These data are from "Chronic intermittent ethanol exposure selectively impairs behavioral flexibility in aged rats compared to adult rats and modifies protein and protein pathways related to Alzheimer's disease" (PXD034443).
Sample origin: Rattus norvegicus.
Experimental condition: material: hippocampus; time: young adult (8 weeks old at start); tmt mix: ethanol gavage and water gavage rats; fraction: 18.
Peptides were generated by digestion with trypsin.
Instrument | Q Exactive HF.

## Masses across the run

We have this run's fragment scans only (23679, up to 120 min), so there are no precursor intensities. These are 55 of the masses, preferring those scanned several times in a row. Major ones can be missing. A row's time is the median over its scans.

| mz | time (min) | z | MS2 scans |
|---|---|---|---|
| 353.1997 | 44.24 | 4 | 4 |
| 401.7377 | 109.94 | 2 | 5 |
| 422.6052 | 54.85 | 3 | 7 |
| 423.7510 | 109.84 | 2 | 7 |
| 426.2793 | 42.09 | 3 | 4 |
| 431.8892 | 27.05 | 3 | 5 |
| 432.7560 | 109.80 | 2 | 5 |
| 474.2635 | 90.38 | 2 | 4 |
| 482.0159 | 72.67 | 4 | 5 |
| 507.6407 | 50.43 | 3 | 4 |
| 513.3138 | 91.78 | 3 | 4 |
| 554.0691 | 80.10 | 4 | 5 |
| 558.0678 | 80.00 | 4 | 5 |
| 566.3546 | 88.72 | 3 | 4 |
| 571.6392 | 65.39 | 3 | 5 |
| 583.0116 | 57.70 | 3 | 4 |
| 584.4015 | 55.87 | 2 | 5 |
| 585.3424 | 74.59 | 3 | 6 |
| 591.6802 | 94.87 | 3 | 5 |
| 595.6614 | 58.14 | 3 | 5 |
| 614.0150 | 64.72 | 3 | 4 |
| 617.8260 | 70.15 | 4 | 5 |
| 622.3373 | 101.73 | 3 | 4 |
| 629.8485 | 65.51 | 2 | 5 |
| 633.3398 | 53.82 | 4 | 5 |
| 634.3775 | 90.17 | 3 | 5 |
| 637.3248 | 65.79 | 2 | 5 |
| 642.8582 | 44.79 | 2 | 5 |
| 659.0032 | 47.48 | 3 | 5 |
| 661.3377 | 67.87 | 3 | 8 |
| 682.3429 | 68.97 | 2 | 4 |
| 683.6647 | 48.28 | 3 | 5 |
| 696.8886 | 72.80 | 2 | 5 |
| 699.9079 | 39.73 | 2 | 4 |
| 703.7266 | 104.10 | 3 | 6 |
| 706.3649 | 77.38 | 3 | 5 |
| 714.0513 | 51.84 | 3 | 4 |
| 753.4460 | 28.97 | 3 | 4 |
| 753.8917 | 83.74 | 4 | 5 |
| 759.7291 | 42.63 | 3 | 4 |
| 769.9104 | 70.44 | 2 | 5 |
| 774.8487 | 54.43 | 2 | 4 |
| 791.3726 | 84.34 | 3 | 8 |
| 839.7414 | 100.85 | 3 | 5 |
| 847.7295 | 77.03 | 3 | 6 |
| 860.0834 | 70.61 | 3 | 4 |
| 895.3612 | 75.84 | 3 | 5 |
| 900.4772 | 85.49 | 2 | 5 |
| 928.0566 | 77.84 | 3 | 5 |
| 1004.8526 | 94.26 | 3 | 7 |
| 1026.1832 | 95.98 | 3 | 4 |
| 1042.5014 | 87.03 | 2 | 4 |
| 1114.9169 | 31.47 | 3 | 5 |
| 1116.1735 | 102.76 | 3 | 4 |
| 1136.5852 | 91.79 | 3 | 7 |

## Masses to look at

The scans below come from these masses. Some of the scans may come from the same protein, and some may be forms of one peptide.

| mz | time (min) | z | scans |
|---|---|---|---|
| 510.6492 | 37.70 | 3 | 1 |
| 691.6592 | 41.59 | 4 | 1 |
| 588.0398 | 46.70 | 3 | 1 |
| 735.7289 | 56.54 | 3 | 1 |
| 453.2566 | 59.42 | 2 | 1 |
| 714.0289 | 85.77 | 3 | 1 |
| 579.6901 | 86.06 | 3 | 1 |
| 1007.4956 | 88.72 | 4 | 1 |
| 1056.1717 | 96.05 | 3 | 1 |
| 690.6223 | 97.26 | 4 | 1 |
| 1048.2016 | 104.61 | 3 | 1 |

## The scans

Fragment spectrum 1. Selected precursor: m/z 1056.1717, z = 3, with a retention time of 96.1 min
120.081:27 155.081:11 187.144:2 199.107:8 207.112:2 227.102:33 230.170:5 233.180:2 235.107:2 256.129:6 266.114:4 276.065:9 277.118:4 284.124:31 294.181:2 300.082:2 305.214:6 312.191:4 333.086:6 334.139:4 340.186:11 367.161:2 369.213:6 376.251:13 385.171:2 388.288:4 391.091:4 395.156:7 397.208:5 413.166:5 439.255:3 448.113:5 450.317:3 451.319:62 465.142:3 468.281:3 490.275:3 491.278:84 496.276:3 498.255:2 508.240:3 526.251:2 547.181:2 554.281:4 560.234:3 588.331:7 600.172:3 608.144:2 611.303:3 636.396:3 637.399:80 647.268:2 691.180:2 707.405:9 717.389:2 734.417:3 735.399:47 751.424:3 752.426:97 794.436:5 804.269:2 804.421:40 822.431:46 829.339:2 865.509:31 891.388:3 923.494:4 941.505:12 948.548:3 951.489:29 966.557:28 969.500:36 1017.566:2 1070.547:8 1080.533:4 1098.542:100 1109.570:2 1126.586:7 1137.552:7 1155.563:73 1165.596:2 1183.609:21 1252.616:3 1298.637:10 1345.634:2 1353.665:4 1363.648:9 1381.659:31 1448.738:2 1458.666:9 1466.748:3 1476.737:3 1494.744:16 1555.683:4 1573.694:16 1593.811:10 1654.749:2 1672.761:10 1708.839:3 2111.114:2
Possible identities: {"[TMTpro]-ADPFSFEGPEIVDC[Carbamidomethyl]DGC[Carbamidomethyl]TIDWK[TMTpro]": "99%"}
Source protein: Nucleosome assembly protein 1-like 4 (Nap1l4, Q5U2Z3)
Explained peaks: 120.08 imm F; 155.08 internal GP; 199.11 internal PE-28; 207.11 internal FS-28; 227.10 internal PE; 235.11 internal FS; 266.11 internal EGP-18; 276.07 internal DC[Carbamidomethyl]; 277.12 internal FE; 284.12 internal EGP; 305.21 whole tag; 333.09 internal C[Carbamidomethyl]DG; 334.14 internal FEG; 340.19 internal PEI; 376.25 b1; 391.09 internal DC[Carbamidomethyl]D; 397.21 internal GPEI; 413.17 internal EGPE; 439.26 internal PEIV; 448.11 internal DC[Carbamidomethyl]DG; 451.32 y1; 491.28 b2; 554.28 internal PEIVD; 588.33 b3; 637.40 y2; 707.41 a4; 717.39 b4-18; 734.42 y3-18; 735.40 b4; 752.43 y3; 794.44 a5; 804.42 b5-18; 822.43 b5; 865.51 y4; 941.51 a6; 948.55 y5-18; 951.49 b6-18; 966.56 y5; 969.50 b6; 1070.55 a7; 1080.53 b7-18; 1098.54 b7; 1109.57 y6-17; 1126.59 y6; 1137.55 b8-18; 1155.56 b8; 1165.60 y7-18; 1183.61 y7; 1252.62 b9; 1298.64 y8; 1353.67 a10; 1363.65 b10-18; 1381.66 b10; 1458.67 y9; 1466.75 a11; 1476.74 b11-18; 1494.74 b11; 1555.68 y10-18; 1573.69 y10; 1593.81 b12; 1654.75 y11-18; 1672.76 y11; 1708.84 b13

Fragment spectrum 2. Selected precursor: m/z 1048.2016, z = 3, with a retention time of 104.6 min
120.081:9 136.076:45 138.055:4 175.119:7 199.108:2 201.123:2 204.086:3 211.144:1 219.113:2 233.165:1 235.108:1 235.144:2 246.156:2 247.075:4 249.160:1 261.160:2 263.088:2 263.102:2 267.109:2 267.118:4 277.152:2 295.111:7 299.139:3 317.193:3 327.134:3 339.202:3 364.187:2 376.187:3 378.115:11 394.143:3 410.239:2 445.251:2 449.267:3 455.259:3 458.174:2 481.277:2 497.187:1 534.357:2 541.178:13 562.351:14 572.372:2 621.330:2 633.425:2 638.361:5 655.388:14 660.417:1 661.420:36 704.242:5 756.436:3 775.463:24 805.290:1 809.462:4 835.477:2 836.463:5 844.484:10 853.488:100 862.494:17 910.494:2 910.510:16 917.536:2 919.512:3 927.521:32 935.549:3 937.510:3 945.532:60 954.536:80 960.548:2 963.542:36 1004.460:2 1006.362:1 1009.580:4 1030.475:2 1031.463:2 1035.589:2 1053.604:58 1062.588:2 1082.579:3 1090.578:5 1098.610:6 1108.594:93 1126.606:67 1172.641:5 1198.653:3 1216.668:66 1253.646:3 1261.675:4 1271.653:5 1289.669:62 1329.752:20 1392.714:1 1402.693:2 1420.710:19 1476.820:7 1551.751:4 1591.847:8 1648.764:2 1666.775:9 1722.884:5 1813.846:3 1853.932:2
Possible identities: {"[TMTpro]-GSLVNSTYYMMDFLYVTPTPLQAAR": "99%"}
Source protein: Palmitoyl thioesterase CPT1C (Cpt1c, F1LN46)
Explained peaks: 120.08 imm F; 136.08 imm Y; 175.12 y1; 199.11 internal TP; 201.12 internal SL; 211.14 internal PL; 233.17 internal FL-28; 235.11 internal DF-28; 246.16 y2; 247.08 internal MD; 249.16 internal LY-28; 261.16 internal FL; 263.09 internal MM; 263.10 internal DF; 267.12 internal YM-28; 277.15 internal LY; 295.11 internal YM; 299.14 internal YY-28; 317.19 y3; 327.13 internal YY; 339.20 internal PLQ; 364.19 internal YVT; 376.19 internal DFL; 378.12 internal MMD; 394.14 internal MDF; 410.24 internal PLQA; 445.25 y4; 449.27 b2; 458.17 internal YYM; 481.28 internal PLQAA; 534.36 a3; 541.18 internal YMMD; 562.35 b3; 633.43 a4; 638.36 y6-17; 655.39 y6; 661.42 b4; 756.44 y7; 775.46 b5; 835.48 y8-18; 836.46 y8-17; 844.48 b6-18; 853.49 y8; 862.49 b6; 935.55 a7; 937.51 y9-17; 945.53 b7-18; 954.54 y9; 963.54 b7; 1035.59 y10-18; 1053.60 y10; 1098.61 a8; 1108.59 b8-18; 1126.61 b8; 1198.65 y11-18; 1216.67 y11; 1261.68 a9; 1271.65 b9-18; 1289.67 b9; 1329.75 y12; 1392.71 a10; 1402.69 b10-18; 1420.71 b10; 1476.82 y13; 1551.75 b11; 1591.85 y14; 1648.76 b12-18; 1666.78 b12; 1722.88 y15; 1813.85 b13; 1853.93 y16

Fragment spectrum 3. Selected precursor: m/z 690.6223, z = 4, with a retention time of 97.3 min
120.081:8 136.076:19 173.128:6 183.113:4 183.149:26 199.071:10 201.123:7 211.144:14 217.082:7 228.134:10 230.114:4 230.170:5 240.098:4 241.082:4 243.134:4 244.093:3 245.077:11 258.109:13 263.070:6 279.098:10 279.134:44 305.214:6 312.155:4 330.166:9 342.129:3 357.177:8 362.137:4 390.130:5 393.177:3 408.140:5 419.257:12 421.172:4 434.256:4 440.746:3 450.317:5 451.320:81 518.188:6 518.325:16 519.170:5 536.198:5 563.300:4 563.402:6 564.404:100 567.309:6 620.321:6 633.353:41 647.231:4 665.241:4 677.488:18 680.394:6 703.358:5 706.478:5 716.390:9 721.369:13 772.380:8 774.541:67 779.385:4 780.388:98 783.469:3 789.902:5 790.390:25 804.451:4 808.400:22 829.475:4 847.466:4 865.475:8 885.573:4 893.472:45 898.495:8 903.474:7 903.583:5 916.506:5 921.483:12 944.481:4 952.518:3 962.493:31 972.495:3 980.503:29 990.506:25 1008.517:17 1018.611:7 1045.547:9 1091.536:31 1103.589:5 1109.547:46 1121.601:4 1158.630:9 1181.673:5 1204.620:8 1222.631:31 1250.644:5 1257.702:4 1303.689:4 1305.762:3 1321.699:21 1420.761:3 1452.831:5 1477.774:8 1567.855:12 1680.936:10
Possible identities: {"[TMTpro]-NVDM[Oxidation]LSELVQEYDEPILK[TMTpro]": "99%"}
Source protein: Nucleosome assembly protein 1-like 4 (Nap1l4, Q5U2Z3)
Explained peaks: 136.08 imm Y; 173.13 internal LS-28; 183.11 internal LS-18; 183.15 internal PI-28; 199.07 internal SE-18; 201.12 internal LS; 211.14 internal PI; 217.08 internal SE; 228.13 internal VQ; 230.11 internal QE-28; 240.10 internal QE-18; 243.13 internal EL; 245.08 internal DE; 258.11 internal QE; 263.07 internal DM[Oxidation]; 279.10 internal YD; 305.21 whole tag; 312.16 internal LSE-18; 330.17 internal LSE; 342.13 internal DEP; 357.18 internal VQE; 362.14 internal VDM[Oxidation]; 390.13 internal EYD-18; 408.14 internal EYD; 419.26 b1; 421.17 internal QEY; 451.32 y1; 518.33 b2; 536.20 internal QEYD; 564.40 y2; 633.35 b3; 677.49 y3; 716.39 b4-64; 774.54 y4; 780.39 b4; 829.48 b5-64; 865.48 a5; 885.57 y5-18; 893.47 b5; 903.58 y5; 916.51 b6-64; 962.49 b6-18; 980.50 b6; 1018.61 y6; 1045.55 b7-64; 1091.54 b7-18; 1109.55 b7; 1158.63 b8-64; 1181.67 y7; 1204.62 b8-18; 1222.63 b8; 1257.70 b9-64; 1303.69 b9-18; 1321.70 b9; 1420.76 y9-18

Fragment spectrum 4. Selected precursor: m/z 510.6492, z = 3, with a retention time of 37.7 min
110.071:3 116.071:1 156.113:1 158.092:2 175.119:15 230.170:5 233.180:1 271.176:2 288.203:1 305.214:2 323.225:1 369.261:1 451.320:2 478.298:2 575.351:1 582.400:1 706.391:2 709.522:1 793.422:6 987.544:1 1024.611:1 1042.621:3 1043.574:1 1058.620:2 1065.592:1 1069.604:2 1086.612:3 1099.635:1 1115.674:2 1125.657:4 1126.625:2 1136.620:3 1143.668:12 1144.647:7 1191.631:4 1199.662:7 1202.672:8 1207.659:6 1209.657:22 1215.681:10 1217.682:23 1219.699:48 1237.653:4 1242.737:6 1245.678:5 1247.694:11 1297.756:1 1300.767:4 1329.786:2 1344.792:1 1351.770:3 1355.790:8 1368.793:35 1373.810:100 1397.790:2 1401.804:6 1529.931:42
Possible identities: {"[TMTpro]-K[TMTpro]SMSTVIR": "90%"}
Source protein: Plasma membrane calcium-transporting ATPase 3 (Atp2b3, Q64568) (or a close relative)
Explained peaks: 158.09 y1-17; 175.12 y1; 271.18 y2-17; 288.20 y2; 305.21 whole tag; 369.26 b1(2+); 478.30 b3(2+); 575.35 y5; 706.39 y6; 709.52 a1; 793.42 y7; 1024.61 b4-18; 1042.62 b4; 1115.67 a5; 1125.66 b5-18; 1143.67 b5; 1242.74 b6; 1529.93 prec

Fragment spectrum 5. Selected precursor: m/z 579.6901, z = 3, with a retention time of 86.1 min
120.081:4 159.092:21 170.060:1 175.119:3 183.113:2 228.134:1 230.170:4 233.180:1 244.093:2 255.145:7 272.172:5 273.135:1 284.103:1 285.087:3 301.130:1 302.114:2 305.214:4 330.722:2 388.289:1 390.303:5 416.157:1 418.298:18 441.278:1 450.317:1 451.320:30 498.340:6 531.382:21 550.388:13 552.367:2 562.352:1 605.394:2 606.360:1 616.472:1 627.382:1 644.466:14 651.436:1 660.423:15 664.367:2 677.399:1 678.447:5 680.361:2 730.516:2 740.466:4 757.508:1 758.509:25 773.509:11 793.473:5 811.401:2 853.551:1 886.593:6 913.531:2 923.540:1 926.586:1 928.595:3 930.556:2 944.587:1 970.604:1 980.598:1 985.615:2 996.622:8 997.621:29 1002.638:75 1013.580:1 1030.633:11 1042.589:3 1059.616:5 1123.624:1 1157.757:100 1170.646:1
Possible identities: {"[TMTpro]-IILNWDQVK[TMTpro]": "99%"}
Source protein: Contactin-4 (Cntn4, Q62845)
Explained peaks: 159.09 imm W; 305.21 whole tag; 390.30 a1; 416.16 internal NWD; 418.30 b1; 451.32 y1; 531.38 b2; 550.39 y2; 616.47 a3; 644.47 b3; 678.45 y3; 730.52 a4; 758.51 b4; 793.47 y4; 926.59 b5-18; 944.59 b5; 1042.59 b6-17; 1059.62 b6; 1170.65 b7-17

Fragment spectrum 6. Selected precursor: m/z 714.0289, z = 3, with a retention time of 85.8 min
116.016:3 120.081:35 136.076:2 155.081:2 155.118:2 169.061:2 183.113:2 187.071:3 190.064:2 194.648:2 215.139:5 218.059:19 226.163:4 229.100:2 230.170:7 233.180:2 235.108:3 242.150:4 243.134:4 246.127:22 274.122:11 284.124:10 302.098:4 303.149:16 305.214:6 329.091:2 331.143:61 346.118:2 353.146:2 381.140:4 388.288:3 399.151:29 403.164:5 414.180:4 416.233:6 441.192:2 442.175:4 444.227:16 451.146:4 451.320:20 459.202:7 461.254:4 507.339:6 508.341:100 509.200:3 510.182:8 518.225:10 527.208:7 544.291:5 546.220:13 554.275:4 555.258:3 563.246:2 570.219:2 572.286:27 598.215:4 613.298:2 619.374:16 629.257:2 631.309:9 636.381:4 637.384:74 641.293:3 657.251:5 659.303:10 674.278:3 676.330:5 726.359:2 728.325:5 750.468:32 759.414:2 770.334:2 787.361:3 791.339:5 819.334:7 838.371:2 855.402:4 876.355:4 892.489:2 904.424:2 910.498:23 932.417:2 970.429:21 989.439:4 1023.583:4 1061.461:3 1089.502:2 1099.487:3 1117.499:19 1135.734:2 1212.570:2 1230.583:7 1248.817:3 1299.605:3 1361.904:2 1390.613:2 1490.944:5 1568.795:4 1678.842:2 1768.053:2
Possible identities: {"C[Carbamidomethyl]GIIQPGEDFLC[Carbamidomethyl]LEGK[TMTpro]": "99%"}
Source protein: Plasma membrane calcium-transporting ATPase 3 (Atp2b3, Q64568)
Explained peaks: 120.08 imm F; 155.08 internal PG; 169.06 internal GE-18; 187.07 internal GE; 190.06 a2; 215.14 internal LE-28; 218.06 b2; 226.16 y1(2+); 242.15 internal IQ; 243.13 internal LE; 246.13 internal LC[Carbamidomethyl]-28; 274.12 internal LC[Carbamidomethyl]; 284.12 internal PGE; 302.10 internal GED; 303.15 a3; 305.21 whole tag; 331.14 b3; 399.15 internal PGED; 403.16 internal C[Carbamidomethyl]LE; 416.23 a4; 444.23 b4; 451.32 y1; 508.34 y2; 544.29 a5; 546.22 internal PGEDF; 554.28 b5-18; 555.26 b5-17; 572.29 b5; 619.37 y3-18; 637.38 y3; 659.30 internal PGEDFL; 726.36 b7; 750.47 y4; 838.37 b8-17; 855.40 b8; 892.49 y5-18; 910.50 y5; 970.43 b9; 1023.58 y6; 1089.50 a10; 1099.49 b10-18; 1117.50 b10; 1212.57 b11-18; 1230.58 b11; 1390.61 b12; 1568.80 y11; 1678.84 y12-18

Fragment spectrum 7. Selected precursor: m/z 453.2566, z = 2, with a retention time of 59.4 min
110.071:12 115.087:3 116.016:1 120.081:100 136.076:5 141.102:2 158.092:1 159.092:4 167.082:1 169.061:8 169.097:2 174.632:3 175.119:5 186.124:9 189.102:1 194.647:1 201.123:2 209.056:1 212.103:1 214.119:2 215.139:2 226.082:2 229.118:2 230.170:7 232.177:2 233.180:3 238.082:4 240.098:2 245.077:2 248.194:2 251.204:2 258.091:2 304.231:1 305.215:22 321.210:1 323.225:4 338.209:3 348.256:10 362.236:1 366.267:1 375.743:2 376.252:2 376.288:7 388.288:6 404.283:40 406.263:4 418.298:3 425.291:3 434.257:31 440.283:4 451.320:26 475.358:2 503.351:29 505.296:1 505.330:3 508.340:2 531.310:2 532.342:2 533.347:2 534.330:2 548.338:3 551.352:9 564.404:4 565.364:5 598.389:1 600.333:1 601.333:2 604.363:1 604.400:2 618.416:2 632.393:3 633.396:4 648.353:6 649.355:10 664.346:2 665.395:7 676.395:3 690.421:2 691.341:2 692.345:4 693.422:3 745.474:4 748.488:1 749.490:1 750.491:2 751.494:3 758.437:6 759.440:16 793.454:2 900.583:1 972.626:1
Possible identities: no confident match

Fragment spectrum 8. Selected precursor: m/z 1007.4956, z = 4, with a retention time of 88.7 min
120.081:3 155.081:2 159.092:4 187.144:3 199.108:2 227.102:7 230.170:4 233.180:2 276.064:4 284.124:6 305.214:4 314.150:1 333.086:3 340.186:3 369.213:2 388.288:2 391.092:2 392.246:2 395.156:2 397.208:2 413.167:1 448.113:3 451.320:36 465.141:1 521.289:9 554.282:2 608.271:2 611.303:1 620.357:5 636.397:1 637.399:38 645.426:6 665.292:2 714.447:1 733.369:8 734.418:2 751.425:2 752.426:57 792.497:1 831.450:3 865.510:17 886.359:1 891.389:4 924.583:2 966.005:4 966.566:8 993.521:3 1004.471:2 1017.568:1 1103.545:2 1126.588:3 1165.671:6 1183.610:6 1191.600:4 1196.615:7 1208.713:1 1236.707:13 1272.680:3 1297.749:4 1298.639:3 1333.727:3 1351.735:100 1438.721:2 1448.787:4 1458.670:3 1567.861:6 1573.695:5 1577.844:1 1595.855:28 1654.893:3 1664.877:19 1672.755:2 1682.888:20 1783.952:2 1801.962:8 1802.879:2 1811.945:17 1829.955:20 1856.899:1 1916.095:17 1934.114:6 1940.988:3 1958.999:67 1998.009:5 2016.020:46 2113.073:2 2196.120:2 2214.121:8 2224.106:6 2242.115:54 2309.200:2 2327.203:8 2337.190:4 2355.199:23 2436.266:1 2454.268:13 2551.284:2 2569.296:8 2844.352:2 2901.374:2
Relative to scan 1, this peptide measures about 860.46 Da heavier. Shared peaks include scan 1's y4, y5, y6, y7, y8, y9, y10 and y11. Shifted by that mass: scan 1's b1 to 1236.71 (b6 here), b2 to 1351.74 (b7 here), b3 to 1448.79 (b8 here), b4 to 1595.86 (b9 here), b5 to 1682.89 (b10 here).
Possible identities: {"[TMTpro]-SEPDK[TMTpro]ADPFSFEGPEIVDC[Carbamidomethyl]DGC[Carbamidomethyl]TIDWK[TMTpro]": "99%"}
Source protein: Nucleosome assembly protein 1-like 4 (Nap1l4, Q5U2Z3)
Explained peaks: 120.08 imm F; 155.08 internal GP; 159.09 imm W; 199.11 internal EP-28; 227.10 internal EP; 276.06 internal DC[Carbamidomethyl]; 284.12 internal ADP; 305.21 whole tag; 333.09 internal C[Carbamidomethyl]DG; 340.19 internal PEI; 391.09 internal DC[Carbamidomethyl]D; 392.25 b1; 397.21 internal GPEI; 413.17 internal EGPE; 448.11 internal DC[Carbamidomethyl]DG; 451.32 y1; 521.29 b2; 554.28 internal PEIVD; 608.27 internal PFSFE; 637.40 y2; 665.29 internal PFSFEG; 733.37 b4; 734.42 y3-18; 752.43 y3; 831.45 internal PDK[TMTpro]AD; 865.51 y4; 966.57 y5; 1126.59 y6; 1165.67 b5; 1183.61 y7; 1208.71 a6; 1236.71 b6; 1298.64 y8; 1333.73 b7-18; 1351.74 b7; 1448.79 b8; 1458.67 y9; 1567.86 a9; 1573.70 y10; 1577.84 b9-18; 1595.86 b9; 1654.89 a10; 1664.88 b10-18; 1672.76 y11; 1682.89 b10; 1801.96 a11; 1811.95 b11-18; 1829.96 b11; 1940.99 b12-18; 1959.00 b12; 1998.01 b13-18; 2016.02 b13; 2113.07 b14; 2214.12 a15; 2224.11 b15-18; 2242.12 b15; 2327.20 a16; 2337.19 b16-18; 2355.20 b16; 2436.27 b17-18; 2454.27 b17; 2551.28 b18-18; 2569.30 b18; 2844.35 b20; 2901.37 b21

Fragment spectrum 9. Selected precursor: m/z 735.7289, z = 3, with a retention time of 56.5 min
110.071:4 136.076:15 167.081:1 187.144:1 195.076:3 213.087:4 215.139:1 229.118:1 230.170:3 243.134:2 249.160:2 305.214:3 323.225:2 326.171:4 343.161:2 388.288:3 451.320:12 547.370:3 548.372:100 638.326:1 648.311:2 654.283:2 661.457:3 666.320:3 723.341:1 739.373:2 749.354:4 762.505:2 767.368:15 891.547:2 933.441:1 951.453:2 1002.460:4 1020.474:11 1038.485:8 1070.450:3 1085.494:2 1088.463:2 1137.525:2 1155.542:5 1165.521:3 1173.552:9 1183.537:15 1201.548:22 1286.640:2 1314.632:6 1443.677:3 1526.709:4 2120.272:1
Possible identities: {"LDNVSHTPSSYIETLPK[TMTpro]": "99%"}
Source protein: Nucleosome assembly protein 1-like 4 (Nap1l4, Q5U2Z3)
Explained peaks: 110.07 imm H; 136.08 imm Y; 187.14 internal TL-28; 215.14 internal TL; 229.12 b2; 243.13 internal IE; 305.21 whole tag; 343.16 b3; 451.32 y1; 548.37 y2; 638.33 a6; 648.31 b6-18; 661.46 y3; 666.32 b6; 739.37 a7; 749.35 b7-18; 762.51 y4; 767.37 b7; 891.55 y5; 933.44 b9-18; 951.45 b9; 1020.47 b10-18; 1038.49 b10; 1173.55 a11; 1183.54 b11-18; 1201.55 b11; 1286.64 a12; 1314.63 b12; 1443.68 b13; 1526.71 b14-18

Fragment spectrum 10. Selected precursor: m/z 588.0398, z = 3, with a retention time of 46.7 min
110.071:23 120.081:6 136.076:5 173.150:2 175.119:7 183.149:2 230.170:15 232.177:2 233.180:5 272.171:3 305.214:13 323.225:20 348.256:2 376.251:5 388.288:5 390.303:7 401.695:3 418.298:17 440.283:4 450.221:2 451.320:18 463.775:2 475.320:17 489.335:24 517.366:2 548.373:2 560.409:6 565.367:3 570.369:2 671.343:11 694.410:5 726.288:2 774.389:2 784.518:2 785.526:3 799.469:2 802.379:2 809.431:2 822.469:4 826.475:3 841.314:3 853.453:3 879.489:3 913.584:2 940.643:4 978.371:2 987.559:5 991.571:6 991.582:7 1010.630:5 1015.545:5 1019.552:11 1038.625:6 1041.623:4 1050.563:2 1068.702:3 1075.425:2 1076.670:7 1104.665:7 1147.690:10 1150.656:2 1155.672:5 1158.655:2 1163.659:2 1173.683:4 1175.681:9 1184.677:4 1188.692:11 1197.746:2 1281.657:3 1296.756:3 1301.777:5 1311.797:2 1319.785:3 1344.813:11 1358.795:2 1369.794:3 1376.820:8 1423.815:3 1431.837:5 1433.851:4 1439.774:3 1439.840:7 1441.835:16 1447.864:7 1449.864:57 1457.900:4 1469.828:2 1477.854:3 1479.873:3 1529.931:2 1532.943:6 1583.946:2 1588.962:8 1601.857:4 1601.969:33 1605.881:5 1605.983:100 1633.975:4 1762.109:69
Possible identities: {"[TMTpro]-IFEQGK[TMTpro]K[TMTpro]": "90%"}
Source protein: Metabotropic glutamate receptor 7 (Grm7, P35400) (or a close relative)
Explained peaks: 120.08 imm F; 305.21 whole tag; 390.30 a1; 418.30 b1; 451.32 y1; 565.37 b2; 694.41 b3; 822.47 b4; 879.49 b5; 940.64 y3; 1068.70 y4; 1197.75 y5; 1311.80 b6; 1344.81 y6; 1762.11 prec
Likely interfering peptide: [TMTpro]-AVITPHDFDEC[Carbamidomethyl]R/3 at m/z 588.63, with 175.12 y1; 475.32 b2; 726.29 y5; 841.31 y6; 978.37 y7; 1075.43 y8

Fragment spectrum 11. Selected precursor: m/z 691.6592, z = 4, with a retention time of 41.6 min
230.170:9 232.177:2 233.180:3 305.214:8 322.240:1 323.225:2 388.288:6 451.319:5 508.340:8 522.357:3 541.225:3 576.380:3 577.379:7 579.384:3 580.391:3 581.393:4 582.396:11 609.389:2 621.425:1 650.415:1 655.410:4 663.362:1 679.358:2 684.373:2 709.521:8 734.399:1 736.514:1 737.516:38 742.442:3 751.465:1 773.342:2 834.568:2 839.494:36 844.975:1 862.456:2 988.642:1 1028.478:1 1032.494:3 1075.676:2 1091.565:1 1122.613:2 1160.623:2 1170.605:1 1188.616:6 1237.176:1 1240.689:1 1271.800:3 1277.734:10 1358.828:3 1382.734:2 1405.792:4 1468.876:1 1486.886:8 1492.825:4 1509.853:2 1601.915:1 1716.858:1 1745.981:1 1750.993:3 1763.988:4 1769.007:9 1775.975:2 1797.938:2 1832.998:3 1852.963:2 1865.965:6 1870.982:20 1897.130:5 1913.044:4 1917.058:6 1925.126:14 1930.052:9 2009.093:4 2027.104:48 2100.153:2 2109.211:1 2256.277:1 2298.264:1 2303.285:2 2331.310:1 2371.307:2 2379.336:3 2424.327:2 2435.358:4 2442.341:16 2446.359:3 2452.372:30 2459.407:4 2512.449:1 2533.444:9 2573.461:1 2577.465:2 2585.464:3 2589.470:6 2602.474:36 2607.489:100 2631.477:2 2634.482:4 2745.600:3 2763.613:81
Possible identities: {"[TMTpro]-K[TMTpro]PPGSSDQSK[TMTpro]PSFGK[TMTpro]": "99%"}
Source protein: DnaJ homolog subfamily B member 14 (Dnajb14, A6HW09)
Explained peaks: 305.21 whole tag; 451.32 y1; 508.34 y2; 541.23 internal PPGSSD; 655.41 y3; 709.52 a1; 737.52 b1; 742.44 y4; 834.57 b2; 839.49 y5; 844.98 y10(2+); 988.64 b4; 1075.68 b5; 1271.80 y6; 1277.73 b7; 1358.83 y7; 1405.79 b8; 1468.88 y8-18; 1486.89 y8; 1492.83 b9; 1601.92 y9; 1775.98 y11; 1833.00 y12; 1897.13 a10; 1925.13 b10; 1930.05 y13; 2009.09 y14-18; 2027.10 y14; 2109.21 b12; 2256.28 b13; 2763.61 prec

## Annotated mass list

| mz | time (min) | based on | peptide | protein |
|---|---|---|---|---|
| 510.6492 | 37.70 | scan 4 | [TMTpro]-K[TMTpro]SMSTVIR | Atp2b3 (or a close relative) |
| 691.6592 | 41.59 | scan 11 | [TMTpro]-K[TMTpro]PPGSSDQSK[TMTpro]PSFGK[TMTpro] | Dnajb14 |
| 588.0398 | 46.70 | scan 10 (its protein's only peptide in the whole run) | [TMTpro]-IFEQGK[TMTpro]K[TMTpro] | Grm7 (or a close relative) (rests on one peptide) |
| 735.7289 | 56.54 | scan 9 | LDNVSHTPSSYIETLPK[TMTpro] | Nap1l4 |
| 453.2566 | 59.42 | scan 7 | not assigned | - |
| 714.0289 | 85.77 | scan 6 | C[Carbamidomethyl]GIIQPGEDFLC[Carbamidomethyl]LEGK[TMTpro] | Atp2b3 |
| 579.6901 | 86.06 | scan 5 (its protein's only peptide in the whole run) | [TMTpro]-IILNWDQVK[TMTpro] | Cntn4 (rests on one peptide) |
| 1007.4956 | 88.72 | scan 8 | [TMTpro]-SEPDK[TMTpro]ADPFSFEGPEIVDC[Carbamidomethyl]DGC[Carbamidomethyl]TIDWK[TMTpro] | Nap1l4 |
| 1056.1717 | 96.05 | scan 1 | [TMTpro]-ADPFSFEGPEIVDC[Carbamidomethyl]DGC[Carbamidomethyl]TIDWK[TMTpro] | Nap1l4 |
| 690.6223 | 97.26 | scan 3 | [TMTpro]-NVDM[Oxidation]LSELVQEYDEPILK[TMTpro] | Nap1l4 |
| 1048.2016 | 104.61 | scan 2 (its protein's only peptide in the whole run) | [TMTpro]-GSLVNSTYYMMDFLYVTPTPLQAAR | Cpt1c (rests on one peptide) |

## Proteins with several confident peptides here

- Scans 1, 3, 8 and 9: 4 peptides of Nucleosome assembly protein 1-like 4 (Nap1l4, Q5U2Z3). These scans cover residues 45-61, 169-186 and 229-255 of its 386 residues.
- Scans 4 and 6: 2 peptides of Plasma membrane calcium-transporting ATPase 3 (Atp2b3, Q64568). These scans cover residues 581-588 and 719-734 of its 1258 residues. 1 of the peptides could also come from a close relative.